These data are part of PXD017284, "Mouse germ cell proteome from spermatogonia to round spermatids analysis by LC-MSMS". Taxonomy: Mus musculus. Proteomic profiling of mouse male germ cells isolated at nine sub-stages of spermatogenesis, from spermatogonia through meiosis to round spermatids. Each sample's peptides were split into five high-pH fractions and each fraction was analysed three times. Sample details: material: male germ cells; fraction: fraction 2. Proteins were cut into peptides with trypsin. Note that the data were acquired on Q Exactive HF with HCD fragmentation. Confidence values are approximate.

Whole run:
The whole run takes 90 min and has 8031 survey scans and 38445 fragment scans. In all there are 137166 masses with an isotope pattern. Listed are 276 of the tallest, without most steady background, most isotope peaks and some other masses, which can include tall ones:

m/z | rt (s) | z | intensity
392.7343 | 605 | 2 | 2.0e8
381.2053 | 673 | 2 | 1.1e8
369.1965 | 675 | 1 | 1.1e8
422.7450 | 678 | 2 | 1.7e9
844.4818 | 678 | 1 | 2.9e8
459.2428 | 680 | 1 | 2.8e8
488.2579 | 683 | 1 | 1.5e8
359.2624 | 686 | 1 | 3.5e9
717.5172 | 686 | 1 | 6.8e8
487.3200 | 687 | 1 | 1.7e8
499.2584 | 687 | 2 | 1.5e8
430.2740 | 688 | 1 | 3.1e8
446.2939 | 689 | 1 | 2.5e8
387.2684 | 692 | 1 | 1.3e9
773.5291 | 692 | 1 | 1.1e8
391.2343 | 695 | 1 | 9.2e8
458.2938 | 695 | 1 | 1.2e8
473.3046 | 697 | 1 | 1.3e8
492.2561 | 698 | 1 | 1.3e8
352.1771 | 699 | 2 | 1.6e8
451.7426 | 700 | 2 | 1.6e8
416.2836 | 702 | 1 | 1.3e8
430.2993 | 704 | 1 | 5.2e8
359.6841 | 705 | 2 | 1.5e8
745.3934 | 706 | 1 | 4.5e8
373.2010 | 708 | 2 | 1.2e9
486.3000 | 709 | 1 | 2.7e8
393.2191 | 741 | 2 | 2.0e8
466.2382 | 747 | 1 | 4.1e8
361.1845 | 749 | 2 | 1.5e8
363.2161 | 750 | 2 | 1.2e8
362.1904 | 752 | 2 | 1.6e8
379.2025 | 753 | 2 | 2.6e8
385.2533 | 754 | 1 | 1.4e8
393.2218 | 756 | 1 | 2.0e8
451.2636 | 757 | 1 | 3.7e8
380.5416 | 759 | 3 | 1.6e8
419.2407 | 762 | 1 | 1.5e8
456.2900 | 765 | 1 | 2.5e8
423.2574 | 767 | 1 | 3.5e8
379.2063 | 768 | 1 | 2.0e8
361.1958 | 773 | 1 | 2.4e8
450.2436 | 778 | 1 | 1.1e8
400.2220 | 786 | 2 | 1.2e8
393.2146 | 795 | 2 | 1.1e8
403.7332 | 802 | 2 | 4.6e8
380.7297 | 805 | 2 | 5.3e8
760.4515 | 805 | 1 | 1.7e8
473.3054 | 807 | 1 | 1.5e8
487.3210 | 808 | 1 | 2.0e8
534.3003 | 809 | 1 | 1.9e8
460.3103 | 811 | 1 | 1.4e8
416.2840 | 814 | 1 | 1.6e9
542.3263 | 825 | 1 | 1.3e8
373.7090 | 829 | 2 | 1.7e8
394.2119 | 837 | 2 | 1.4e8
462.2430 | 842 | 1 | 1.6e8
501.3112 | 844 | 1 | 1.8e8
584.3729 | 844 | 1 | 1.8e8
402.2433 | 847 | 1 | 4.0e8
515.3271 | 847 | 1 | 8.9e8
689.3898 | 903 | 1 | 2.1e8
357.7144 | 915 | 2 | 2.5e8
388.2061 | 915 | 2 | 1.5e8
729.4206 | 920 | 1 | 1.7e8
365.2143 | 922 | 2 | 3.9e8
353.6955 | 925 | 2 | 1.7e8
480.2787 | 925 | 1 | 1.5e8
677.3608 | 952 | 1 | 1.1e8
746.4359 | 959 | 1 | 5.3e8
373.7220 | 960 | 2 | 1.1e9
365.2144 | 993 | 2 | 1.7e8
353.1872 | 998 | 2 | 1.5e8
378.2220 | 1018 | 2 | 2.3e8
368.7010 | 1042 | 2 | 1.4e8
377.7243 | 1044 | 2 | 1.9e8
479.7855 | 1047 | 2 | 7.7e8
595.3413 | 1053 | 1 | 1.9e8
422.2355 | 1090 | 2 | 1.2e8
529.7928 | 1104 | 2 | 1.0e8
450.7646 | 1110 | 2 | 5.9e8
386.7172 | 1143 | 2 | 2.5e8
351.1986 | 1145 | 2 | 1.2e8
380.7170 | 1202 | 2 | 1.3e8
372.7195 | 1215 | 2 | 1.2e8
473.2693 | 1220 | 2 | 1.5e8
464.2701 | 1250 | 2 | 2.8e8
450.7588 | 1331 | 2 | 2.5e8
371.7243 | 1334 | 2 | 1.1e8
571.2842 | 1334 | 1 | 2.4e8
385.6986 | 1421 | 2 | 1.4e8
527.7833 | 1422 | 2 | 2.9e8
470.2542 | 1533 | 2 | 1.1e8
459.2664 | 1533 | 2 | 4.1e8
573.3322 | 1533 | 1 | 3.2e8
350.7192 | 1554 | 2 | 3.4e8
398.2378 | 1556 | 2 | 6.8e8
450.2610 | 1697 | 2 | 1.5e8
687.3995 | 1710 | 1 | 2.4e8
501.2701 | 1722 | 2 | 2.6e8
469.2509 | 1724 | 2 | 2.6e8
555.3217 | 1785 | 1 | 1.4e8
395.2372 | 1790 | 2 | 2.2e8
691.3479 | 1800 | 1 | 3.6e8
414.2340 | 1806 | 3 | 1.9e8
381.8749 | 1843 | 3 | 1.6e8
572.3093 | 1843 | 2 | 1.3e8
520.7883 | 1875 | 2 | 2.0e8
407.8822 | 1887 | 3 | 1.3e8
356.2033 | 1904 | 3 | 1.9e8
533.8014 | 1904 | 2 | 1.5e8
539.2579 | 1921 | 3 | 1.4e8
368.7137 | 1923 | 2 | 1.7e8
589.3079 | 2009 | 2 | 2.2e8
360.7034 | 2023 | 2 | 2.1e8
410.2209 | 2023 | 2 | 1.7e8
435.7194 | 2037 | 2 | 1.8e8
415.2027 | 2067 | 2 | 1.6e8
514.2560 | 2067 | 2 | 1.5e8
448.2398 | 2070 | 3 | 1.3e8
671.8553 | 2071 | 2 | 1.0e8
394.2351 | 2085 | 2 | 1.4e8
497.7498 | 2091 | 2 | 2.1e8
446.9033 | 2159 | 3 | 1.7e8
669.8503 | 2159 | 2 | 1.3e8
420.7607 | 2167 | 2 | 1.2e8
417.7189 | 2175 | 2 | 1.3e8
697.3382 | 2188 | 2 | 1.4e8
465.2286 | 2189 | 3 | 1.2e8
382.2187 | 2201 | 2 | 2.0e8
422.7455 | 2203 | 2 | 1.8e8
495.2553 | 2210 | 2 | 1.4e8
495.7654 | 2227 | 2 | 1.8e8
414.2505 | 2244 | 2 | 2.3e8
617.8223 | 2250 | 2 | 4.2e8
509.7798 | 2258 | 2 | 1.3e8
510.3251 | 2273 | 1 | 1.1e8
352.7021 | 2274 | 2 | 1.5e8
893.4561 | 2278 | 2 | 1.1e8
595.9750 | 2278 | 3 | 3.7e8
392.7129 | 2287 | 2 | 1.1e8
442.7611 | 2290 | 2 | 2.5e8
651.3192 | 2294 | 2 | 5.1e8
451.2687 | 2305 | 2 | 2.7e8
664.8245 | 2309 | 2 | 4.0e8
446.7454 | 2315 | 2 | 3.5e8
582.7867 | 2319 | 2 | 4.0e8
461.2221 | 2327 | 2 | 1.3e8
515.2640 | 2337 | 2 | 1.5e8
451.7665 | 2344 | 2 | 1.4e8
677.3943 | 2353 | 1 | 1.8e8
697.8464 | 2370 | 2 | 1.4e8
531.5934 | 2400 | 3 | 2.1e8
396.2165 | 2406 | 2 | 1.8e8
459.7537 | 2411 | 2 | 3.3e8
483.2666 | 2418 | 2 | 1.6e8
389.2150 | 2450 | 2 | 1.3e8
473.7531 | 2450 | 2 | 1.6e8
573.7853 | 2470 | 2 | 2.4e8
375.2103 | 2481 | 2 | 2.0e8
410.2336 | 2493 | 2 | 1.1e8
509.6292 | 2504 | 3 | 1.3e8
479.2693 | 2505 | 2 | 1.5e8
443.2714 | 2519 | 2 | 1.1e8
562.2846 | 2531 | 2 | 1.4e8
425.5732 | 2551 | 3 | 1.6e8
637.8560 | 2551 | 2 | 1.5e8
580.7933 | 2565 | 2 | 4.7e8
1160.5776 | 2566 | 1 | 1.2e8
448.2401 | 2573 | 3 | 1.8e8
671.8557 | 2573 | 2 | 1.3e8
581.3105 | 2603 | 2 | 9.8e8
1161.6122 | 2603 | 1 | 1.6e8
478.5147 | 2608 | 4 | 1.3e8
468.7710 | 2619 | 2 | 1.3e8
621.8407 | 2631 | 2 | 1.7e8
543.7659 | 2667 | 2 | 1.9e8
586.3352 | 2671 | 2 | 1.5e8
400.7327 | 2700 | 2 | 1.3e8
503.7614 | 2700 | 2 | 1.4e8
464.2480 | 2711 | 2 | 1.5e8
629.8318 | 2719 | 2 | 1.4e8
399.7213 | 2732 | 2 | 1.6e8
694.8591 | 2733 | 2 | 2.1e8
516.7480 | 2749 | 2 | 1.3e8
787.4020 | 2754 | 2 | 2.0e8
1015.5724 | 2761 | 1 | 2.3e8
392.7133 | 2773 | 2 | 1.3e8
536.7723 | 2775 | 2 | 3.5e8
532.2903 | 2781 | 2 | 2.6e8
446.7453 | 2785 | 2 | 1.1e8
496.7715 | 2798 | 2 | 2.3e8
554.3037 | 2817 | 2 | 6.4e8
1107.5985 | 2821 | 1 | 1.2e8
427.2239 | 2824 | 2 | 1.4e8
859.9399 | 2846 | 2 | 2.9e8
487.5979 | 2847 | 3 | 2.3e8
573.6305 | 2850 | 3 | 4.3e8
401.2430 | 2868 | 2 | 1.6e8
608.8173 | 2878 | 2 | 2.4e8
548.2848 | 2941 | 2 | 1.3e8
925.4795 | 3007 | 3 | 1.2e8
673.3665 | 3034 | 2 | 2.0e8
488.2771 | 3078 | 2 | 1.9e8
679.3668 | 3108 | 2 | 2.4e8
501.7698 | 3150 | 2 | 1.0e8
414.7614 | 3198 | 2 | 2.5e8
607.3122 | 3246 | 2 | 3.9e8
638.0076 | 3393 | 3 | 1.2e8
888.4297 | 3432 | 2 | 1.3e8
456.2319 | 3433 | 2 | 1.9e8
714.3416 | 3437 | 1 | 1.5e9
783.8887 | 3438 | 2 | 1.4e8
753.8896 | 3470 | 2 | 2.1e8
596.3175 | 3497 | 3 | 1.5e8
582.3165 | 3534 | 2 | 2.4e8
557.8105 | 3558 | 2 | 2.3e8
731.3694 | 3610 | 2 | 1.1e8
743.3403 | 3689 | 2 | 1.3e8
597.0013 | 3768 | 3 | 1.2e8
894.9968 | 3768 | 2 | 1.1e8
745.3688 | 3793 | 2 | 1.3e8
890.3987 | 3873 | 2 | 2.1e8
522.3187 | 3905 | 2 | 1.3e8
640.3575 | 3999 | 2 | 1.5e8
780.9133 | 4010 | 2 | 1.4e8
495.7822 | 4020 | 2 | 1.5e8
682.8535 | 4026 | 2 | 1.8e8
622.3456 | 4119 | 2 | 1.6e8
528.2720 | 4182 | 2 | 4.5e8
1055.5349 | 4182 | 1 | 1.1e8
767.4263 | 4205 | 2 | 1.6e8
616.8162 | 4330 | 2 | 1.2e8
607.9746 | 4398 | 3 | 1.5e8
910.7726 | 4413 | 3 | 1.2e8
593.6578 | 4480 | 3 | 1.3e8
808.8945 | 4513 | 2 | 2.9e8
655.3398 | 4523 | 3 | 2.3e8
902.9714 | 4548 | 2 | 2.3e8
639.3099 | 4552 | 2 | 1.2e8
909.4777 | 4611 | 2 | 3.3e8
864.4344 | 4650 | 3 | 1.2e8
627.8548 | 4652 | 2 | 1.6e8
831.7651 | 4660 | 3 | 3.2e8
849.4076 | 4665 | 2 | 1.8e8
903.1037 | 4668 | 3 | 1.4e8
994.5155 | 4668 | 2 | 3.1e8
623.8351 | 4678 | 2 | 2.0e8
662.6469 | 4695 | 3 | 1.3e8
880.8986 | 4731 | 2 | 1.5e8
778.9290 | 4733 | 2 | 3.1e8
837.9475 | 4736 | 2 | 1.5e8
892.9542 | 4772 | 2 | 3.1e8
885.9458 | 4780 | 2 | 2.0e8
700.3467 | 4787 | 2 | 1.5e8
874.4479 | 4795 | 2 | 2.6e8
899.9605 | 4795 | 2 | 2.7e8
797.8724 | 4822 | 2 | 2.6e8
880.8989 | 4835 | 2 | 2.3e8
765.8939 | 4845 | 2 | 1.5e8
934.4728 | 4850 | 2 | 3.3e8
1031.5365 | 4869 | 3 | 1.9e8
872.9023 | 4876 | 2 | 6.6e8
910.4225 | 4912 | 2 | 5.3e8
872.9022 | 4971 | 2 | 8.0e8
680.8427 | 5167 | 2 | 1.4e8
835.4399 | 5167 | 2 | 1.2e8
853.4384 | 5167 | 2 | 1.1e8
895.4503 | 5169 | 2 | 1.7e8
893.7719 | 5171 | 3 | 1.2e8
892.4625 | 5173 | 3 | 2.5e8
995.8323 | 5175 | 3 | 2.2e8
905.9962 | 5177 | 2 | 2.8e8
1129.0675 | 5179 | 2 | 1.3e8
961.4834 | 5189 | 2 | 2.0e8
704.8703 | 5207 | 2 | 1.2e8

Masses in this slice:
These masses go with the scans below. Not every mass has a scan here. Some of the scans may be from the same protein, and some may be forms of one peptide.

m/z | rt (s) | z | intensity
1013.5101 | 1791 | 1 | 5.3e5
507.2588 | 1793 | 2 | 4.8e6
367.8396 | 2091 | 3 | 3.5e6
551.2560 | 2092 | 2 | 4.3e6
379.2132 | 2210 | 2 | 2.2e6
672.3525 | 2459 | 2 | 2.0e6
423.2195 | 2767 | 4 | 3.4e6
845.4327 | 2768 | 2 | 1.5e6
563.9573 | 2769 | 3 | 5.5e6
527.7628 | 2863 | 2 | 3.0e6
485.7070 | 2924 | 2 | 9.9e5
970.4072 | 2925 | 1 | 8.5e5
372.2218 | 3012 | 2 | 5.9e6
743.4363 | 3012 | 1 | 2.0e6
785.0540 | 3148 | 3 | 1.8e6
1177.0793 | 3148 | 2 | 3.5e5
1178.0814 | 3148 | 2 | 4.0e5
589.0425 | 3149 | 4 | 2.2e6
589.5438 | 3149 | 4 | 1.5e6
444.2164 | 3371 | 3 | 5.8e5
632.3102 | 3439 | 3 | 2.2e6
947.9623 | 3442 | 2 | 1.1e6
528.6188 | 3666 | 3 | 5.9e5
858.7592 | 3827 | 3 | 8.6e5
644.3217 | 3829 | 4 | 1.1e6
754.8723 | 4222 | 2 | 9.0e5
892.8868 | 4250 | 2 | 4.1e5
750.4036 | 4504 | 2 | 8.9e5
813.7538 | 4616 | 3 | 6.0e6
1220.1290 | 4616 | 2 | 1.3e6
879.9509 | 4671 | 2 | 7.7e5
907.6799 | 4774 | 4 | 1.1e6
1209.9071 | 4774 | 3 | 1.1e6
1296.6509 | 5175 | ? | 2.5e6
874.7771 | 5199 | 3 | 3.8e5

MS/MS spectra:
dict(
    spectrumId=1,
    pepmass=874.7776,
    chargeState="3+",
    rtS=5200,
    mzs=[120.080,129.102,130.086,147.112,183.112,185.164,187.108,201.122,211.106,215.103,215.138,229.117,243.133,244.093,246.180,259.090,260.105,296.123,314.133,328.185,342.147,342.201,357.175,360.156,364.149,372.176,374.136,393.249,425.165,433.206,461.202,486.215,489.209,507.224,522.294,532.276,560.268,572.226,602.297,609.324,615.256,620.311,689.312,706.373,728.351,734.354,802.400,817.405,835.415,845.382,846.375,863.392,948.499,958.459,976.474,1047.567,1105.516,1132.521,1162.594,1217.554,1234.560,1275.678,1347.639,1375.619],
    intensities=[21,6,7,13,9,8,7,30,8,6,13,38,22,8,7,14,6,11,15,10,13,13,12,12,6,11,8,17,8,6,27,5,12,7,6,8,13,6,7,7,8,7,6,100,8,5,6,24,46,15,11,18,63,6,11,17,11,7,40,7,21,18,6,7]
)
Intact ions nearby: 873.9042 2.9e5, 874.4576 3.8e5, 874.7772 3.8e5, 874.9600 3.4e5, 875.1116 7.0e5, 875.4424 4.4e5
Putative peptide: EVMFLNELEEILDVIEPSEFVK 99%
Marked peaks: 147.112 y1; 246.180 y2; 393.249 y3; 522.294 y4; 609.324 y5; 706.373 y6; 835.415 y7; 948.499 y8; 1047.567 y9; 1162.594 y10; 1275.678 y11; 229.117 b2; 360.156 b3; 507.224 b4; 620.311 b5; 734.354 b6; 863.392 b7; 976.474 b8; 1105.516 b9; 1234.560 b10; 1347.639 b11; 129.102 y1-H2O; 130.086 y1-NH3; 817.405 y7-H2O; 211.106 b2-H2O; 342.147 b3-H2O; 489.209 b4-H2O; 602.297 b5-H2O; 845.382 b7-H2O; 958.459 b8-H2O; 201.122 a2; 187.108 internal DV-CO; 215.103 internal DV; 215.138 internal EL-CO; 243.133 internal EL; 244.093 internal NE; 259.090 internal EE; 296.123 internal EPS-H2O; 314.133 internal EPS; 328.185 internal LDV; 342.201 internal ILD; 357.175 internal LNE; 364.149 internal SEF; 372.176 internal ELE; 461.202 internal PSEF; 486.215 internal NELE; 560.268 internal PSEFV; 120.080 imm. F

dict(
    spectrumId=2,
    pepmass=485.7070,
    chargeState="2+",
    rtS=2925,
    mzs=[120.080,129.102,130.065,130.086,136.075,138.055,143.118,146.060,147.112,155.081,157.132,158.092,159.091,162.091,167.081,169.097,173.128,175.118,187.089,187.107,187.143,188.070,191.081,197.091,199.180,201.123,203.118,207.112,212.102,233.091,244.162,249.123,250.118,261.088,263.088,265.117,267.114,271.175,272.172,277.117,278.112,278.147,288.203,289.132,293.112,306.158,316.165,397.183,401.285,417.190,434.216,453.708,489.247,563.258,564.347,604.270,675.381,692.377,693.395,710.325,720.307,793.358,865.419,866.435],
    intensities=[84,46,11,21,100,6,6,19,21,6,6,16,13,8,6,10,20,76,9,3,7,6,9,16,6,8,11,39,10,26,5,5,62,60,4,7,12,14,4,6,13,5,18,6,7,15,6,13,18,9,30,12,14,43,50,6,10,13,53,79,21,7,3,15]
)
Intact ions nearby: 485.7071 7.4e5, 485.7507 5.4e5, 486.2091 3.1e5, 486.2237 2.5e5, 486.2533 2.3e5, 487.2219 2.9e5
Putative peptide: (+42.01)-AM(+15.99)FEQMR 99%
Marked peaks: 175.118 y1; 306.158 y2; 434.216 y3; 563.258 y4; 710.325 y5; 261.088 b2; 158.092 y1-NH3; 289.132 y2-NH3; 417.190 y3-NH3; 793.358 y6-CH4SO; 197.091 b2-CH4SO; 233.091 a2; 453.708 parent-CH4SO 2+; 120.080 imm. F

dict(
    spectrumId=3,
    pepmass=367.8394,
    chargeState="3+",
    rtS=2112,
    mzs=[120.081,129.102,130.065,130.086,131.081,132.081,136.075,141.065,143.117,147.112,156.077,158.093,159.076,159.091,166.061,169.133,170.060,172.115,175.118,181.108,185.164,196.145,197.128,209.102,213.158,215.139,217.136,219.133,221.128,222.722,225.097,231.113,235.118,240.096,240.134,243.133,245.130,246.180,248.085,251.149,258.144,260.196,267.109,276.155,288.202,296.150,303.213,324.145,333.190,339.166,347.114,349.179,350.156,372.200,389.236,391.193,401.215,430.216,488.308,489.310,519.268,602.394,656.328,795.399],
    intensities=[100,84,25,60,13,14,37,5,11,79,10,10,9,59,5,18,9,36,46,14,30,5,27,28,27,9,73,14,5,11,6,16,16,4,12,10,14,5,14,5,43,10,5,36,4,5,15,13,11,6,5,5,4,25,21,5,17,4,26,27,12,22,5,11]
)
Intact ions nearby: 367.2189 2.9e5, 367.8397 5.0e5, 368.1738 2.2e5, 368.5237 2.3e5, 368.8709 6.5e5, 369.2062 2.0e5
Putative peptide: ASGTEHWWK 99%
Marked peaks: 147.112 y1; 333.190 y2; 519.268 y3; 656.328 y4; 159.076 b2; 129.102 y1-H2O; 130.086 y1-NH3; 141.065 b2-H2O; 131.081 a2; 159.091 imm. W

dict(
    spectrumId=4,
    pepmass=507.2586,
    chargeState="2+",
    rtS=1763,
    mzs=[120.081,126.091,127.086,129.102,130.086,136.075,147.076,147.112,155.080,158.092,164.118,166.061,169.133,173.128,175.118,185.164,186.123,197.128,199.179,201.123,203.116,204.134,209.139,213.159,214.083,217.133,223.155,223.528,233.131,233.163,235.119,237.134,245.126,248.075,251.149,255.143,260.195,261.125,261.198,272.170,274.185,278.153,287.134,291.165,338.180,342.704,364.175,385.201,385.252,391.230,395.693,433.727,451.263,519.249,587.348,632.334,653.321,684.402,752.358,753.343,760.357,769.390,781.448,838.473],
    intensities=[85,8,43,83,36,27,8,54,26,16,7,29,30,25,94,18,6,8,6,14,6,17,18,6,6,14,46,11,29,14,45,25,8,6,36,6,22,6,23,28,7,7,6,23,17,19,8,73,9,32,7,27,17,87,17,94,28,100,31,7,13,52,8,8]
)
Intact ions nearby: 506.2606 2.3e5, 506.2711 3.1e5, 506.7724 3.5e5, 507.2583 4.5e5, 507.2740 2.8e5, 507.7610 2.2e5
Putative peptide: FPHLSQER 99%
Marked peaks: 175.118 y1; 519.249 y4; 632.334 y5; 769.390 y6; 385.201 y6 2+; 433.727 y7 2+; 245.126 b2; 158.092 y1-NH3; 287.134 y2-NH3; 752.358 y6-NH3; 364.175 b3-H2O; 217.133 a2; 338.180 internal HLS; 120.081 imm. F

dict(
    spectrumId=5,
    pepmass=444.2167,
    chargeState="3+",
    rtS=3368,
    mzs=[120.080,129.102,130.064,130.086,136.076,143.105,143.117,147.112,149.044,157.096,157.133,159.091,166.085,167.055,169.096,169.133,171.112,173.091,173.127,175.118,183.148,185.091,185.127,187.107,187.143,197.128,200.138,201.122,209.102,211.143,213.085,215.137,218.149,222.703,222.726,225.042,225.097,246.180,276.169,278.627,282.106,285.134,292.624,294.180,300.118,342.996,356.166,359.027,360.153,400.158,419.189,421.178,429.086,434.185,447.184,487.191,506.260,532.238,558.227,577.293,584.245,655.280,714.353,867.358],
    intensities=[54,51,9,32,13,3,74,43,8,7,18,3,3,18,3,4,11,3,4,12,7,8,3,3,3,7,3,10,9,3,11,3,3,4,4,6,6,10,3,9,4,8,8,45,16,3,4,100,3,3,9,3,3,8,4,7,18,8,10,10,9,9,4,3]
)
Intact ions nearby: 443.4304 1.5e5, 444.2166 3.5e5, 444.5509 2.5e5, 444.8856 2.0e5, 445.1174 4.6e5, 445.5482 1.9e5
Putative peptide: GLPSDFHAPDFK 99%
Marked peaks: 147.112 y1; 294.180 y2; 506.260 y4; 577.293 y5; 714.353 y6; 532.238 y9 2+; 171.112 b2; 129.102 y1-H2O; 130.086 y1-NH3; 276.169 y2-H2O; 143.117 a2; 282.106 internal PSD-H2O; 300.118 internal PSD; 356.166 internal FHA; 360.153 internal PDF; 400.158 internal DFH; 421.178 internal HAPD; 447.184 internal PSDF; 487.191 internal SDFH; 584.245 internal PSDFH; 655.280 internal PSDFHA; 120.080 imm. F

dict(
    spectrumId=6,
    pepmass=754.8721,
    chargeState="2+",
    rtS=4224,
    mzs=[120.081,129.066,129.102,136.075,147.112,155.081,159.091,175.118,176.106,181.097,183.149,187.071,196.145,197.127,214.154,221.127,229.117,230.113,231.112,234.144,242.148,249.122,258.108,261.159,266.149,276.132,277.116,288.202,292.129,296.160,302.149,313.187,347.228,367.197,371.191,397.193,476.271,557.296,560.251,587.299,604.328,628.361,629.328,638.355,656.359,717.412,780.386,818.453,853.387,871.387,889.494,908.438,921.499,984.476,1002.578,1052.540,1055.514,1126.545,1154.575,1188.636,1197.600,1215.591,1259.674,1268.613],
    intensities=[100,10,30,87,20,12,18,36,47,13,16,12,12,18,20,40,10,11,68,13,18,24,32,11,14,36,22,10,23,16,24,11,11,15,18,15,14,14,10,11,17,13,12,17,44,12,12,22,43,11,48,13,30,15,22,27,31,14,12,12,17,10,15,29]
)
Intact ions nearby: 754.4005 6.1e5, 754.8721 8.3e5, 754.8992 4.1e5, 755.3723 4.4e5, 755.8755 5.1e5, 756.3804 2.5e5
Putative peptide: KAEEVVPPAMYQF 90%
Marked peaks: 853.387 y7; 557.296 b5; 656.359 b6; 921.499 b9; 1052.540 b10; 276.132 y2-H2O; 277.116 y2-NH3; 1197.600 b11-H2O; 628.361 a6; 266.149 internal PPA; 560.251 internal PPAMY; 120.081 imm. F; 136.075 imm. Y

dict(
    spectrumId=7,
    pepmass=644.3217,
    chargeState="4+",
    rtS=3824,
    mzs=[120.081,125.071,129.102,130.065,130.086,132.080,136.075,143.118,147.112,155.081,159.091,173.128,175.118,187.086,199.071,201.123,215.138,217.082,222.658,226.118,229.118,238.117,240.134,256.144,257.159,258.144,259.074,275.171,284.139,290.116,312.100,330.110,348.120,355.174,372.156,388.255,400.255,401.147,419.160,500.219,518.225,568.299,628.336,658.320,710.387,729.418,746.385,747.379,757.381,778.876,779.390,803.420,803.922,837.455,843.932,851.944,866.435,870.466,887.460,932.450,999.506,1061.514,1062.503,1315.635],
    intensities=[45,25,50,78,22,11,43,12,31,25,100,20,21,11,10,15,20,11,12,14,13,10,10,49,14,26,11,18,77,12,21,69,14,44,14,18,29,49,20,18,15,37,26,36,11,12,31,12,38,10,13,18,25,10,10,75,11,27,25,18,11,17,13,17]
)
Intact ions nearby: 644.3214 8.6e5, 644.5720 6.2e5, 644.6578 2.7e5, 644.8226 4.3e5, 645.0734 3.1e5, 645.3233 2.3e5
Putative peptide: ESMAVPWAPGENAVLRPEHDIQK 99%
Marked peaks: 147.112 y1; 275.171 y2; 388.255 y3; 866.435 y7; 710.387 y12 2+; 803.420 y14 2+; 851.944 y15 2+; 568.299 y15 3+; 887.460 y16 2+; 217.082 b2; 348.120 b3; 419.160 b4; 518.225 b5; 129.102 y1-H2O; 130.086 y1-NH3; 257.159 y2-H2O; 258.144 y2-NH3; 199.071 b2-H2O; 330.110 b3-H2O; 401.147 b4-H2O; 500.219 b5-H2O; 226.118 internal APG; 290.116 internal SMA; 355.174 internal PWA; 159.091 imm. W; 803.922 y14 2+ isotope

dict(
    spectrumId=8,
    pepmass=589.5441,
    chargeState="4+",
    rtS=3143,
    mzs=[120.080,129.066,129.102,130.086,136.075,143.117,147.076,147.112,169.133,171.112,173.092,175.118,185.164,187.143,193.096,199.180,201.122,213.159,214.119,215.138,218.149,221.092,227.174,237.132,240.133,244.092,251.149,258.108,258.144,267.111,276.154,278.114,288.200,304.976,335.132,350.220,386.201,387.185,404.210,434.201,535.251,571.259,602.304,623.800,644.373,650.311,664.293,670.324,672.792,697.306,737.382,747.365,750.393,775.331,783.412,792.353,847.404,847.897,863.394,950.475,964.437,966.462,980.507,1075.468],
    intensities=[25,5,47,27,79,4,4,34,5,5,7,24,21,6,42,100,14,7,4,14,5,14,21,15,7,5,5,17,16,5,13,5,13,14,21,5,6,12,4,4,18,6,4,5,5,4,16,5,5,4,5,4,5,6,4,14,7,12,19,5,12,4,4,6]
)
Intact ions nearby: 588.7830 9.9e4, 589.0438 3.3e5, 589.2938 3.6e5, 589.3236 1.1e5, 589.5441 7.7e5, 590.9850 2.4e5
Putative peptide: LLGYNVHVLHDQTAQEMQEK via the M+2 peak 99%
Marked peaks: 147.112 y1; 276.154 y2; 404.210 y3; 535.251 y4; 664.293 y5; 792.353 y6; 863.394 y7; 964.437 y8; 672.792 y11 2+; 847.404 y14 2+; 747.365 y19 3+; 227.174 b2; 129.102 y1-H2O; 130.086 y1-NH3; 258.144 y2-H2O; 386.201 y3-H2O; 387.185 y3-NH3; 775.331 y6-NH3; 1075.468 y9-NH3; 737.382 b13-NH3 2+; 966.462 b17-H2O 2+; 199.180 a2; 143.117 internal LG-CO; 171.112 internal LG; 173.092 internal TA; 185.164 internal VL-CO; 193.096 internal GY-CO; 213.159 internal VL; 214.119 internal NV; 221.092 internal GY; 237.132 internal VH; 244.092 internal DQ; 251.149 internal LH; 258.108 internal QE; 278.114 internal YN; 335.132 internal GYN; 350.220 internal HVL; 434.201 internal GYNV; 136.075 imm. Y

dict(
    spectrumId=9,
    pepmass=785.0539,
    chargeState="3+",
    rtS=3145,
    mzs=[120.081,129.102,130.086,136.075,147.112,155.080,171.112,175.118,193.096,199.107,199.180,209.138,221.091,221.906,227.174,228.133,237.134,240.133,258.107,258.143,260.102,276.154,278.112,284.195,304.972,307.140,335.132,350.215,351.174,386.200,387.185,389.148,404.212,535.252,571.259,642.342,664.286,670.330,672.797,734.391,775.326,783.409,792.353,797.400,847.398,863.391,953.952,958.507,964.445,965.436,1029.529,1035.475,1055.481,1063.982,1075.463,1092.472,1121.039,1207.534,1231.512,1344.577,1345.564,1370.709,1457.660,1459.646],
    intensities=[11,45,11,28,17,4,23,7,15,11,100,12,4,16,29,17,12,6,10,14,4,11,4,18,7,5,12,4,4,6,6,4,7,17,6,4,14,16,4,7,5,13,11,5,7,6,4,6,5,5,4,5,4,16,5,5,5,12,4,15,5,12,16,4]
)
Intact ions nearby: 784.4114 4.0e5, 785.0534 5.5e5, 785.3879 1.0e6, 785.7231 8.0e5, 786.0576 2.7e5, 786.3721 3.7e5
Putative peptide: LLGYNVHVLHDQTAQEMQEK 99%
Marked peaks: 147.112 y1; 276.154 y2; 404.212 y3; 535.252 y4; 792.353 y6; 863.391 y7; 1344.577 y11; 672.797 y11 2+; 1457.660 y12; 847.398 y14 2+; 953.952 y16 2+; 1035.475 y17 2+; 227.174 b2; 284.195 b3; 129.102 y1-H2O; 130.086 y1-NH3; 258.143 y2-H2O; 386.200 y3-H2O; 387.185 y3-NH3; 775.326 y6-NH3; 1075.463 y9-NH3; 1055.481 y18-NH3 2+; 199.180 a2; 171.112 internal LG; 193.096 internal GY-CO; 209.138 internal VH-CO; 221.091 internal GY; 237.134 internal VH; 258.107 internal QE; 278.112 internal YN; 335.132 internal GYN; 350.215 internal HVL; 351.174 internal NVH; 389.148 internal QEM; 136.075 imm. Y

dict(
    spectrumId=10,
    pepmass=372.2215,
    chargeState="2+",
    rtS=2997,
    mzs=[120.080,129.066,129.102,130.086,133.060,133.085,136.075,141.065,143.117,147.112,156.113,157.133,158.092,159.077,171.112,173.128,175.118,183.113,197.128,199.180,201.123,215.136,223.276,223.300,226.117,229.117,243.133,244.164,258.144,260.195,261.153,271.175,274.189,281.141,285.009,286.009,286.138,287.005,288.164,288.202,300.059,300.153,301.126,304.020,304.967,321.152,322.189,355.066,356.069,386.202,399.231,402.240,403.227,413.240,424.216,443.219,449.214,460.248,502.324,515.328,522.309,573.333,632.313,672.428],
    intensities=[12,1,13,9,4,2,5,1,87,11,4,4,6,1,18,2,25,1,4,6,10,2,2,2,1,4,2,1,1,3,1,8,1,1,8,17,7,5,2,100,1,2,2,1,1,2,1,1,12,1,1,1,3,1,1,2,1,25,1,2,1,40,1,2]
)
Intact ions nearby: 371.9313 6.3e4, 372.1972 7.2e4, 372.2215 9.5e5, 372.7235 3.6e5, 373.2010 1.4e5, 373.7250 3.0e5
Putative peptide: GILGDLR 98%
Marked peaks: 175.118 y1; 288.202 y2; 403.227 y3; 460.248 y4; 573.333 y5; 171.112 b2; 158.092 y1-NH3; 271.175 y2-NH3; 386.202 y3-NH3; 443.219 y4-NH3; 143.117 a2; 201.123 internal DL-CO; 229.117 internal DL; 286.138 internal LGD

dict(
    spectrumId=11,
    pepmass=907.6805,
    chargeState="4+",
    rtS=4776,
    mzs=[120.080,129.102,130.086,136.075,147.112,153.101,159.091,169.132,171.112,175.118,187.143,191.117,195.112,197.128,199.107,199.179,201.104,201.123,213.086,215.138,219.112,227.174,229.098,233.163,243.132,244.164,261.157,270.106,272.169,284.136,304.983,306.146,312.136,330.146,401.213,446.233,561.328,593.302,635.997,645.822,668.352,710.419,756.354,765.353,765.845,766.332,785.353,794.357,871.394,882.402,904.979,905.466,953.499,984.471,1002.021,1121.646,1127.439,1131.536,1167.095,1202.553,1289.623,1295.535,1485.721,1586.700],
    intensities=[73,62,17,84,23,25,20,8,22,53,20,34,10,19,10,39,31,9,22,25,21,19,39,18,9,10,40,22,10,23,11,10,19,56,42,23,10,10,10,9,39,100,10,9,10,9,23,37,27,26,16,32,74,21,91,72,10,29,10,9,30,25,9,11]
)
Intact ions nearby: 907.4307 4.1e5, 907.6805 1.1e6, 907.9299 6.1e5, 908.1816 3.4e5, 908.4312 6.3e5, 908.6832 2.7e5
Putative peptide: AFSYDDALEDPAPMTPPPSDMGSIPWKPVIPER via the M+1 peak 90%
Marked peaks: 175.118 y1; 401.213 y3; 710.419 y6; 1121.646 y9; 561.328 y9 2+; 904.979 y16 2+; 953.499 y17 2+; 635.997 y17 3+; 1002.021 y18 2+; 668.352 y18 3+; 219.112 b2; 306.146 b3; 1127.439 b10; 1295.535 b12; 201.104 b2-H2O; 191.117 a2; 169.132 internal PV-CO; 171.112 internal TP-CO; 195.112 internal PP; 197.128 internal PV; 199.107 internal TP; 201.123 internal SI; 213.086 internal DP; 215.138 internal LE-CO; 229.098 internal PM; 243.132 internal LE; 284.136 internal PW; 312.136 internal PMT-H2O; 330.146 internal PMT; 120.080 imm. F; 136.075 imm. Y; 159.091 imm. W

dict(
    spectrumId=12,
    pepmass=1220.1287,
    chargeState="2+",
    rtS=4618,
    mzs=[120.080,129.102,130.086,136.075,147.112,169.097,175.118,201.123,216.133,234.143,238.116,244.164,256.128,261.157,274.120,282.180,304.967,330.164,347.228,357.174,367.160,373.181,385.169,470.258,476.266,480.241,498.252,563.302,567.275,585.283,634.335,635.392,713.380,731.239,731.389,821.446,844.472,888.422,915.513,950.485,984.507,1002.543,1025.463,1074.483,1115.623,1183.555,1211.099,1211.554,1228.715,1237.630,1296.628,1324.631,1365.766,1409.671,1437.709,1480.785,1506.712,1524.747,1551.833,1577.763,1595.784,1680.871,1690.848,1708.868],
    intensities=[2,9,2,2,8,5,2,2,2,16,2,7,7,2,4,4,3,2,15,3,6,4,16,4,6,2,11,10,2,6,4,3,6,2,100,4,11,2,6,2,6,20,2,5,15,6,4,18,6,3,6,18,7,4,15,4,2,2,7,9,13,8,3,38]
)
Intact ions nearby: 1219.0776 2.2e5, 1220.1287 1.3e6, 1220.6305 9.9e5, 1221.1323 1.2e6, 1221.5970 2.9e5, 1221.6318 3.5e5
Putative peptide: VSLGDSSLEADHIISAIPASELSK 99%
Marked peaks: 147.112 y1; 234.143 y2; 347.228 y3; 476.266 y4; 563.302 y5; 634.335 y6; 731.389 y7; 844.472 y8; 915.513 y9; 1002.543 y10; 1115.623 y11; 1228.715 y12; 1365.766 y13; 1480.785 y14; 1551.833 y15; 1680.871 y16; 984.507 y19 2+; 888.422 b9; 1074.483 b11; 1211.554 b12; 1324.631 b13; 1437.709 b14; 1524.747 b15; 1595.784 b16; 1708.868 b17; 129.102 y1-H2O; 130.086 y1-NH3; 216.133 y2-H2O; 713.380 y7-H2O; 169.097 b2-H2O; 282.180 b3-H2O; 1506.712 b15-H2O; 1577.763 b16-H2O; 1690.848 b17-H2O; 1183.555 a12; 1296.628 a13; 201.123 internal SL; 238.116 internal PAS-H2O; 256.128 internal PAS; 330.164 internal SLE; 385.169 internal PASE; 498.252 internal PASEL; 585.283 internal PASELS

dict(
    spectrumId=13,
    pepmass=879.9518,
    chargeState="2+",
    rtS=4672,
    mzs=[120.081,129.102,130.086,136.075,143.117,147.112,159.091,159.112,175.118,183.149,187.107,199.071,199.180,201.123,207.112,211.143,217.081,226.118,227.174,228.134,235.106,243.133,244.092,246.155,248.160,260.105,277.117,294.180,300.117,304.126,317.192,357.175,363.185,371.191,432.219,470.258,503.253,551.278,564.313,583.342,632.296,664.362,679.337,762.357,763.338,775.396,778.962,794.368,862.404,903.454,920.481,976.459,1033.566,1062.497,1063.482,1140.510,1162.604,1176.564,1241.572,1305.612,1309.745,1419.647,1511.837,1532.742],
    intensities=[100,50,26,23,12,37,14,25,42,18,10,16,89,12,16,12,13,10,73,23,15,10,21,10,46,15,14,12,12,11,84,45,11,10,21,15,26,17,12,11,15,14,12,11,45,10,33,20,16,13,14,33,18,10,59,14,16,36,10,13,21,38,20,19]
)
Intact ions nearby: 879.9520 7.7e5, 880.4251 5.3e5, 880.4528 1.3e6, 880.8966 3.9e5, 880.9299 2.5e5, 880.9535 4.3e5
Putative peptide: LIINELSNVMEAN(+0.98)AAR 99%
Marked peaks: 175.118 y1; 246.155 y2; 317.192 y3; 432.219 y4; 503.253 y5; 632.296 y6; 763.338 y7; 862.404 y8; 976.459 y9; 1063.482 y10; 1176.564 y11; 1305.612 y12; 1419.647 y13; 1532.742 y14; 227.174 b2; 583.342 b5; 199.180 a2; 201.123 internal LS; 228.134 internal IN; 243.133 internal EL; 244.092 internal NE; 357.175 internal INE; 470.258 internal IINE

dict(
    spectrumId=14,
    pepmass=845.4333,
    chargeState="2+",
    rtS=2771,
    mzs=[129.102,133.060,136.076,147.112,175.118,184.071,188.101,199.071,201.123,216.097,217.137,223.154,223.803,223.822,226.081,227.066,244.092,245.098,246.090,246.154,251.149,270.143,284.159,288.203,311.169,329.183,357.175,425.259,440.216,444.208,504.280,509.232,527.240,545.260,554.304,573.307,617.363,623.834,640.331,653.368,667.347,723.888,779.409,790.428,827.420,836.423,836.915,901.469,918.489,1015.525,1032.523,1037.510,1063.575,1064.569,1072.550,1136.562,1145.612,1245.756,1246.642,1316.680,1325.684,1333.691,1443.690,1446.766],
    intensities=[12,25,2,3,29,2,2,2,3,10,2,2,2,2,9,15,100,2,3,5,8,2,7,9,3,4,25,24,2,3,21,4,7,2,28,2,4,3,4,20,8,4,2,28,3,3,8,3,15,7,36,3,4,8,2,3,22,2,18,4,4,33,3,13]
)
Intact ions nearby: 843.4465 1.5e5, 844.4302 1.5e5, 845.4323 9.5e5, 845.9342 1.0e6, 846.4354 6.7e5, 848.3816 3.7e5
Putative peptide: DQLSTLNQHVEHLR 99%
Marked peaks: 175.118 y1; 288.203 y2; 425.259 y3; 554.304 y4; 653.368 y5; 790.428 y6; 918.489 y7; 1032.523 y8; 1145.612 y9; 573.307 y9 2+; 1246.642 y10; 623.834 y10 2+; 1333.691 y11; 667.347 y11 2+; 1446.766 y12; 723.888 y12 2+; 244.092 b2; 357.175 b3; 444.208 b4; 545.260 b5; 1037.510 b9; 1136.562 b10; 901.469 y7-NH3; 1316.680 y11-NH3; 779.409 y13-NH3 2+; 226.081 b2-H2O; 227.066 b2-NH3; 527.240 b5-H2O; 640.331 b6-H2O; 216.097 a2; 329.183 a3; 836.423 parent-H2O 2+; 836.915 parent-NH3 2+; 201.123 internal LS; 223.154 internal HL-CO; 251.149 internal HL

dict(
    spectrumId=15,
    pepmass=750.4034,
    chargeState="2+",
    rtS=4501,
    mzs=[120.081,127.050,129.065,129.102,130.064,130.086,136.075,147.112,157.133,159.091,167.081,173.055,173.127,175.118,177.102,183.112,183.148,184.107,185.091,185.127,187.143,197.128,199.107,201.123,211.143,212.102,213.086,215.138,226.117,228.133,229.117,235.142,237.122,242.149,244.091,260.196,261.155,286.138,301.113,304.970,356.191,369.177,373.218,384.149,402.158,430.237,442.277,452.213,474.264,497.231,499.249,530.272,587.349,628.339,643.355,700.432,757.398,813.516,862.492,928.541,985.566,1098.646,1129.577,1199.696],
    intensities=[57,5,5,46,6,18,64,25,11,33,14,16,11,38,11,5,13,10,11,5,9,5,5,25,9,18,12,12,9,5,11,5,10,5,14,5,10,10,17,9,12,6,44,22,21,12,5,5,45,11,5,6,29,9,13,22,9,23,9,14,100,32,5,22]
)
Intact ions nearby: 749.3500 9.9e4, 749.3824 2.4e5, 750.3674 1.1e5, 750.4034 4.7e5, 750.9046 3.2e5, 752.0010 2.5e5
Putative peptide: GDQTLGDLLLTPTR 99%
Marked peaks: 175.118 y1; 373.218 y3; 474.264 y4; 587.349 y5; 700.432 y6; 813.516 y7; 928.541 y8; 985.566 y9; 1098.646 y10; 1199.696 y11; 173.055 b2; 301.113 b3; 402.158 b4; 356.191 y3-NH3; 384.149 b4-H2O; 497.231 b5-H2O; 187.143 internal TL-CO; 197.128 internal TL-H2O; 199.107 internal TP; 201.123 internal DL-CO; 215.138 internal TL; 229.117 internal DL; 244.091 internal DQ; 286.138 internal LGD

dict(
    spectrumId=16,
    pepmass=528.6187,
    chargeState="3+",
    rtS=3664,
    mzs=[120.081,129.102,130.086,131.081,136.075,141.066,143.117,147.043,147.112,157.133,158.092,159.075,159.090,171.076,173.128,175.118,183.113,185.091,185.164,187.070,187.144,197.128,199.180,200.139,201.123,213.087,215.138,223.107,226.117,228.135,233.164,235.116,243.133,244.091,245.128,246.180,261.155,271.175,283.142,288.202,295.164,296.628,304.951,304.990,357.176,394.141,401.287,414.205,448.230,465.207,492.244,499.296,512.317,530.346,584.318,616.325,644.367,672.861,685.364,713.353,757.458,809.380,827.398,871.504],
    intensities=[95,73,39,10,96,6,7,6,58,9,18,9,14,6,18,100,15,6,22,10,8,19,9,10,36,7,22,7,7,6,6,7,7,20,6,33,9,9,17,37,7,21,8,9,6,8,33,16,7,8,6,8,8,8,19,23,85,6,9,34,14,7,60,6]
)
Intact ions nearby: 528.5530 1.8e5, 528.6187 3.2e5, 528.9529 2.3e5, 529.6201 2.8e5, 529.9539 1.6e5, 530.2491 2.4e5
Putative peptide: AGRELGENLDQILR 99%
Marked peaks: 175.118 y1; 288.202 y2; 401.287 y3; 644.367 y5; 757.458 y6; 871.504 y7; 414.205 b4; 584.318 b6; 713.353 b7; 357.176 b7 2+; 827.398 b8; 158.092 y1-NH3; 271.175 y2-NH3; 512.317 y4-NH3; 809.380 b8-H2O; 685.364 a7

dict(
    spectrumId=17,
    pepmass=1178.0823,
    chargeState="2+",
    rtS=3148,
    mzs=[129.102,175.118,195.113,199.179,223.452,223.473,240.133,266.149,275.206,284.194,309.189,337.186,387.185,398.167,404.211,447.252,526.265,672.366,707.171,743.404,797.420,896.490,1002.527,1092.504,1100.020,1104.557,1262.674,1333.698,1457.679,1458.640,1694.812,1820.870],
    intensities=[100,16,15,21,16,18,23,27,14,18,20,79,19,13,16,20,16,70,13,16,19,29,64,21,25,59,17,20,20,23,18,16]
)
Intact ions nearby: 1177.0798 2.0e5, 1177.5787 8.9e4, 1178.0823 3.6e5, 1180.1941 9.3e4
Putative peptide: LLGYNVHVLHDQTAQEMQEK via the M+2 peak 90%
Marked peaks: 404.211 y3; 1092.504 y9; 1457.679 y12; 284.194 b3; 447.252 b4; 797.420 b7; 896.490 b8; 129.102 y1-H2O; 387.185 y3-NH3; 199.179 a2

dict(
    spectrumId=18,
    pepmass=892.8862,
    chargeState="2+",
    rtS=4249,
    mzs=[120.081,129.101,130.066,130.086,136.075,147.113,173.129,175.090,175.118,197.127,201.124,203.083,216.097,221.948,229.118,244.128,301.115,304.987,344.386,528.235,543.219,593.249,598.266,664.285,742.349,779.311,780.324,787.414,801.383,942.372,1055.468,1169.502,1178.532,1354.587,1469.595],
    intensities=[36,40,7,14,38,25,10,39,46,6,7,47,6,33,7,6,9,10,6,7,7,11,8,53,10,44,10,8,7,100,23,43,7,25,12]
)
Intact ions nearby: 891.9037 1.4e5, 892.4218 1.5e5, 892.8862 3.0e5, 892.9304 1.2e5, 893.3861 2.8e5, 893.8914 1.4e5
Putative peptide: unidentified

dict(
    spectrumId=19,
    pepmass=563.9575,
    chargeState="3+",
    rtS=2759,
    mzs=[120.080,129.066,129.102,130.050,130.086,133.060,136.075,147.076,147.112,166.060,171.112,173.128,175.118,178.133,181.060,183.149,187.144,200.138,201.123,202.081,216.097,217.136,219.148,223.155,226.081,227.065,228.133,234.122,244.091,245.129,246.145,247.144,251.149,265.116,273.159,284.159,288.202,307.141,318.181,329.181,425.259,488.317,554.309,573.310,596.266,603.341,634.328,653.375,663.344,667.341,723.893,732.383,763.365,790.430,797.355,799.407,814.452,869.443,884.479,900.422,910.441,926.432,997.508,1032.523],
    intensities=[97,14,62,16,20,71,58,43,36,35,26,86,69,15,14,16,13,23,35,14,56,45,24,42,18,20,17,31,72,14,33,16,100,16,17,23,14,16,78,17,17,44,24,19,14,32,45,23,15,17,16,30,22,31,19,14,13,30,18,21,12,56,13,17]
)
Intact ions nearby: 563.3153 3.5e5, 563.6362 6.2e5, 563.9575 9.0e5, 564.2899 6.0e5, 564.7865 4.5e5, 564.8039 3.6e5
Same neutral mass as scan 14, in a different charge state and at about the same time. The peaks in common include that scan's y3, y4, y5, y6, y8, y9 2+, y11 2+ and y12 2+.
Putative peptide: DQLSTLNQHVEHLR 99%
Marked peaks: 175.118 y1; 288.202 y2; 425.259 y3; 554.309 y4; 653.375 y5; 790.430 y6; 1032.523 y8; 573.310 y9 2+; 667.341 y11 2+; 723.893 y12 2+; 244.091 b2; 318.181 y5-H2O 2+; 226.081 b2-H2O; 227.065 b2-NH3; 216.097 a2; 329.181 a3

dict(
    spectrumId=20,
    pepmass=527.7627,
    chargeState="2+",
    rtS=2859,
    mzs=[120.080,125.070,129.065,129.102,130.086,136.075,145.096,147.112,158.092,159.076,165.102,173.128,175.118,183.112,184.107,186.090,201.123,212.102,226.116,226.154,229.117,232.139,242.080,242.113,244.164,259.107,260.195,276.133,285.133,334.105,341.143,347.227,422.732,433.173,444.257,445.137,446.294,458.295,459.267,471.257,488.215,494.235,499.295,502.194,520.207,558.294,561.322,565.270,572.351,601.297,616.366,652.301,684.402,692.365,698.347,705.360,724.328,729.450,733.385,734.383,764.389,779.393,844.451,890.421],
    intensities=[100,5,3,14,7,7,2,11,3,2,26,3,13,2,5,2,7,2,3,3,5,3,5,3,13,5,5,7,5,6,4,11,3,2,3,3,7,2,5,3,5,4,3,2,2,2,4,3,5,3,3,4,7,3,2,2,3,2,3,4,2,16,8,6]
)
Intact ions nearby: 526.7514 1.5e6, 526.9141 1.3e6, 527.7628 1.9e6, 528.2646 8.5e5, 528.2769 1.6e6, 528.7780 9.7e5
Putative peptide: FQSMDVSLK 99%
Marked peaks: 147.112 y1; 260.195 y2; 347.227 y3; 446.294 y4; 561.322 y5; 692.365 y6; 779.393 y7; 276.133 b2; 129.102 y1-H2O; 130.086 y1-NH3; 259.107 b2-NH3; 173.128 internal SL-CO; 183.112 internal SL-H2O; 201.123 internal SL; 334.105 internal SMD; 433.173 internal SMDV; 120.080 imm. F

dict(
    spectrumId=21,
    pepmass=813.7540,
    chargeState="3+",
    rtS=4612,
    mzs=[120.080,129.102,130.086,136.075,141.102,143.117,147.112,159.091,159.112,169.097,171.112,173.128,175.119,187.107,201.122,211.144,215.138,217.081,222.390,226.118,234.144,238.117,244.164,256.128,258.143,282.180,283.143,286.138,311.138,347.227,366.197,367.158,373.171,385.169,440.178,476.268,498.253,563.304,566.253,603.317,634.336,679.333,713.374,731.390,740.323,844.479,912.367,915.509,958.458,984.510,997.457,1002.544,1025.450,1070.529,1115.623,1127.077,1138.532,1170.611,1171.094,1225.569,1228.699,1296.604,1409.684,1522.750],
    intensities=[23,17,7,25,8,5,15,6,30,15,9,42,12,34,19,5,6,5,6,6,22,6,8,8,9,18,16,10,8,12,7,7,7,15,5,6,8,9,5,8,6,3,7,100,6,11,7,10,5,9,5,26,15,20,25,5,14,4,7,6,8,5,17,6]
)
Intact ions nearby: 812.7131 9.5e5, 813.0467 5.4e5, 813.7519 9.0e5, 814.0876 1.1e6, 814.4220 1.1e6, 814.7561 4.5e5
The same neutral mass as scan 12, in a different charge state and at about the same time. The peaks in common include that scan's y6, y7, y8, y9, y10, y11, y12 and y19 2+.
Putative peptide: VSLGDSSLEADHIISAIPASELSK 99%
Marked peaks: 147.112 y1; 234.144 y2; 347.227 y3; 476.268 y4; 563.304 y5; 634.336 y6; 731.390 y7; 366.197 y7 2+; 844.479 y8; 915.509 y9; 1002.544 y10; 1115.623 y11; 1228.699 y12; 984.510 y19 2+; 1070.529 y21 2+; 1127.077 y22 2+; 187.107 b2; 129.102 y1-H2O; 130.086 y1-NH3; 713.374 y7-H2O; 169.097 b2-H2O; 282.180 b3-H2O; 159.112 a2; 143.117 internal LG-CO; 171.112 internal LG; 173.128 internal SL-CO; 201.122 internal SL; 211.144 internal IP; 217.081 internal SE; 238.117 internal PAS-H2O; 256.128 internal PAS; 258.143 internal SLG; 286.138 internal LGD; 373.171 internal SLGD; 385.169 internal PASE; 498.253 internal PASEL

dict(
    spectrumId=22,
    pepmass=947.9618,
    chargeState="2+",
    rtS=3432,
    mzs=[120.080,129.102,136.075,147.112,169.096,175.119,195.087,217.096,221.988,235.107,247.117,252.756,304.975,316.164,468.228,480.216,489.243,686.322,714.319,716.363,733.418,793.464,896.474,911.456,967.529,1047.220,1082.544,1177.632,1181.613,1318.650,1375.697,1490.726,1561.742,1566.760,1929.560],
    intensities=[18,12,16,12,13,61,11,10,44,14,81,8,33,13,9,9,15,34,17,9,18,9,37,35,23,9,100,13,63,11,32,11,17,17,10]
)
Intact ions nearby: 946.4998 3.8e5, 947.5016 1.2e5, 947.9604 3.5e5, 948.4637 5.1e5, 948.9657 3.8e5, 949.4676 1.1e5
Putative peptide: FSVADGHVDAYSTSAVLR 99%
Marked peaks: 175.119 y1; 733.418 y7; 896.474 y8; 967.529 y9; 1082.544 y10; 1181.613 y11; 1318.650 y12; 1375.697 y13; 1490.726 y14; 1561.742 y15; 235.107 b2; 714.319 b7; 217.096 b2-H2O; 316.164 b3-H2O; 686.322 a7; 195.087 internal GH; 120.080 imm. F; 136.075 imm. Y

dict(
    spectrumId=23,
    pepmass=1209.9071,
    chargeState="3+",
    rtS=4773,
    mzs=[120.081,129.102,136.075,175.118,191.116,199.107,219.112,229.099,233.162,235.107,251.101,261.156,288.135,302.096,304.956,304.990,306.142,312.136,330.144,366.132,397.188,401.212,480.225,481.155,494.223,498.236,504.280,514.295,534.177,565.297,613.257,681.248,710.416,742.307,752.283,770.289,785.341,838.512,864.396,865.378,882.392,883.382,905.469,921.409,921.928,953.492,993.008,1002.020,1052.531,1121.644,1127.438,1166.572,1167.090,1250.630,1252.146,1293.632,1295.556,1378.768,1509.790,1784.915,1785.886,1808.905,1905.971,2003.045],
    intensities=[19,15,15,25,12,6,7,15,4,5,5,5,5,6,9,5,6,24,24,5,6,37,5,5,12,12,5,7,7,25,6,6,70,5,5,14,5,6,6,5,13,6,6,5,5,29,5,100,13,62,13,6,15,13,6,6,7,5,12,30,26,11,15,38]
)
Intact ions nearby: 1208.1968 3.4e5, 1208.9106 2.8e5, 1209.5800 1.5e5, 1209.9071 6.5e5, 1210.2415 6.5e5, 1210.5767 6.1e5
Putative peptide: AFSYDDALEDPAPMTPPPSDMGSIPWKPVIPER via the M+1 peak 99%
Marked peaks: 175.118 y1; 401.212 y3; 514.295 y4; 710.416 y6; 838.512 y7; 1121.644 y9; 1378.768 y12; 1509.790 y13; 1808.905 y16; 1905.971 y17; 953.492 y17 2+; 2003.045 y18; 1002.020 y18 2+; 1052.531 y19 2+; 1166.572 y21 2+; 1250.630 y23 2+; 219.112 b2; 306.142 b3; 770.289 b7; 883.382 b8; 1127.438 b10; 1295.556 b12; 504.280 y8-NH3 2+; 993.008 y18-H2O 2+; 288.135 b3-H2O; 681.248 b6-H2O; 752.283 b7-H2O; 865.378 b8-H2O; 191.116 a2; 199.107 internal TP; 229.099 internal PM; 235.107 internal FS; 251.101 internal SY; 302.096 internal DDA; 312.136 internal PMT-H2O; 330.144 internal PMT; 397.188 internal PAPM; 481.155 internal SYDD; 494.223 internal PPPSD; 498.236 internal PAPMT; 120.081 imm. F; 136.075 imm. Y

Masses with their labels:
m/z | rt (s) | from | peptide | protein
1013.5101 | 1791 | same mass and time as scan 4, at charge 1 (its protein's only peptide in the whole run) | FPHLSQER | Mrpl47 (rests on one peptide)
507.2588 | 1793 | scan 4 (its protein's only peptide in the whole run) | FPHLSQER | Mrpl47 (rests on one peptide)
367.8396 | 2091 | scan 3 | ASGTEHWWK | Ipo9
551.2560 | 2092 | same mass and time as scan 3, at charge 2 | ASGTEHWWK | Ipo9
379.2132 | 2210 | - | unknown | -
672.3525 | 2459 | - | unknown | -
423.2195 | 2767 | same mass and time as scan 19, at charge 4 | DQLSTLNQHVEHLR | Utf1
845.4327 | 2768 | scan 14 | DQLSTLNQHVEHLR | Utf1
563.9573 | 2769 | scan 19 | DQLSTLNQHVEHLR | Utf1
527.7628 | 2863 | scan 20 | FQSMDVSLK | Cdc45
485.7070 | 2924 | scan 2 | (+42.01)-AM(+15.99)FEQMR | Eif3k
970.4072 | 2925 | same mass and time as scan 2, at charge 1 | (+42.01)-AM(+15.99)FEQMR | Eif3k
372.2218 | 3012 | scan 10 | GILGDLR | Utf1
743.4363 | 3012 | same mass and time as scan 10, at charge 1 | GILGDLR | Utf1
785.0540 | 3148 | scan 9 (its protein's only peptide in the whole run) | LLGYNVHVLHDQTAQEMQEK | Casp2 (rests on one peptide)
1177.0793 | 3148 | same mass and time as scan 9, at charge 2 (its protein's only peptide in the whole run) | LLGYNVHVLHDQTAQEMQEK | Casp2 (rests on one peptide)
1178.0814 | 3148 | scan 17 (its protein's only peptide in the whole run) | LLGYNVHVLHDQTAQEMQEK via the M+2 peak | Casp2 (rests on one peptide)
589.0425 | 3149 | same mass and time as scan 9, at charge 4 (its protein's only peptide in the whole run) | LLGYNVHVLHDQTAQEMQEK | Casp2 (rests on one peptide)
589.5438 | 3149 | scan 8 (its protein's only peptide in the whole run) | LLGYNVHVLHDQTAQEMQEK via the M+2 peak | Casp2 (rests on one peptide)
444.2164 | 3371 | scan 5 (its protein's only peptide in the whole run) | GLPSDFHAPDFK | Rbl1 (rests on one peptide)
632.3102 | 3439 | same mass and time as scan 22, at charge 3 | FSVADGHVDAYSTSAVLR | Ppfia1
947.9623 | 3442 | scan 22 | FSVADGHVDAYSTSAVLR | Ppfia1
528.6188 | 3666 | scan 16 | AGRELGENLDQILR | Ipo9
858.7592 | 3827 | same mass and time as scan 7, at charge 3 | ESMAVPWAPGENAVLRPEHDIQK | Dido1
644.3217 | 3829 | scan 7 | ESMAVPWAPGENAVLRPEHDIQK | Dido1
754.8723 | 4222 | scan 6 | KAEEVVPPAMYQF | Micos13
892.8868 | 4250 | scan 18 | unknown | -
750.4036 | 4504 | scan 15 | GDQTLGDLLLTPTR | Gart
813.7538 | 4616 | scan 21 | VSLGDSSLEADHIISAIPASELSK | Ppox
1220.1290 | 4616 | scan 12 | VSLGDSSLEADHIISAIPASELSK | Ppox
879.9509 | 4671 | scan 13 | LIINELSNVMEAN(+0.98)AAR | Ipo9
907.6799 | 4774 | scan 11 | AFSYDDALEDPAPMTPPPSDMGSIPWKPVIPER via the M+1 peak | P33monox
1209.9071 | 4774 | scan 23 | AFSYDDALEDPAPMTPPPSDMGSIPWKPVIPER via the M+1 peak | P33monox
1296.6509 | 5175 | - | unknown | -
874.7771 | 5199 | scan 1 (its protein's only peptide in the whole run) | EVMFLNELEEILDVIEPSEFVK | Ppp2r5c (rests on one peptide)

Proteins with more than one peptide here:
- Scans 3, 13 and 16: 3 peptides of Importin-9 (Ipo9, Q91YE6). These scans cover residues 437-445, 774-787 and 920-935 of its 1041 residues.
- Scans 10, 14 and 19: 2 peptides of Undifferentiated embryonic cell transcription factor 1 (Utf1, Q6J1H4). These scans cover residues 296-309 and 332-338 of its 339 residues.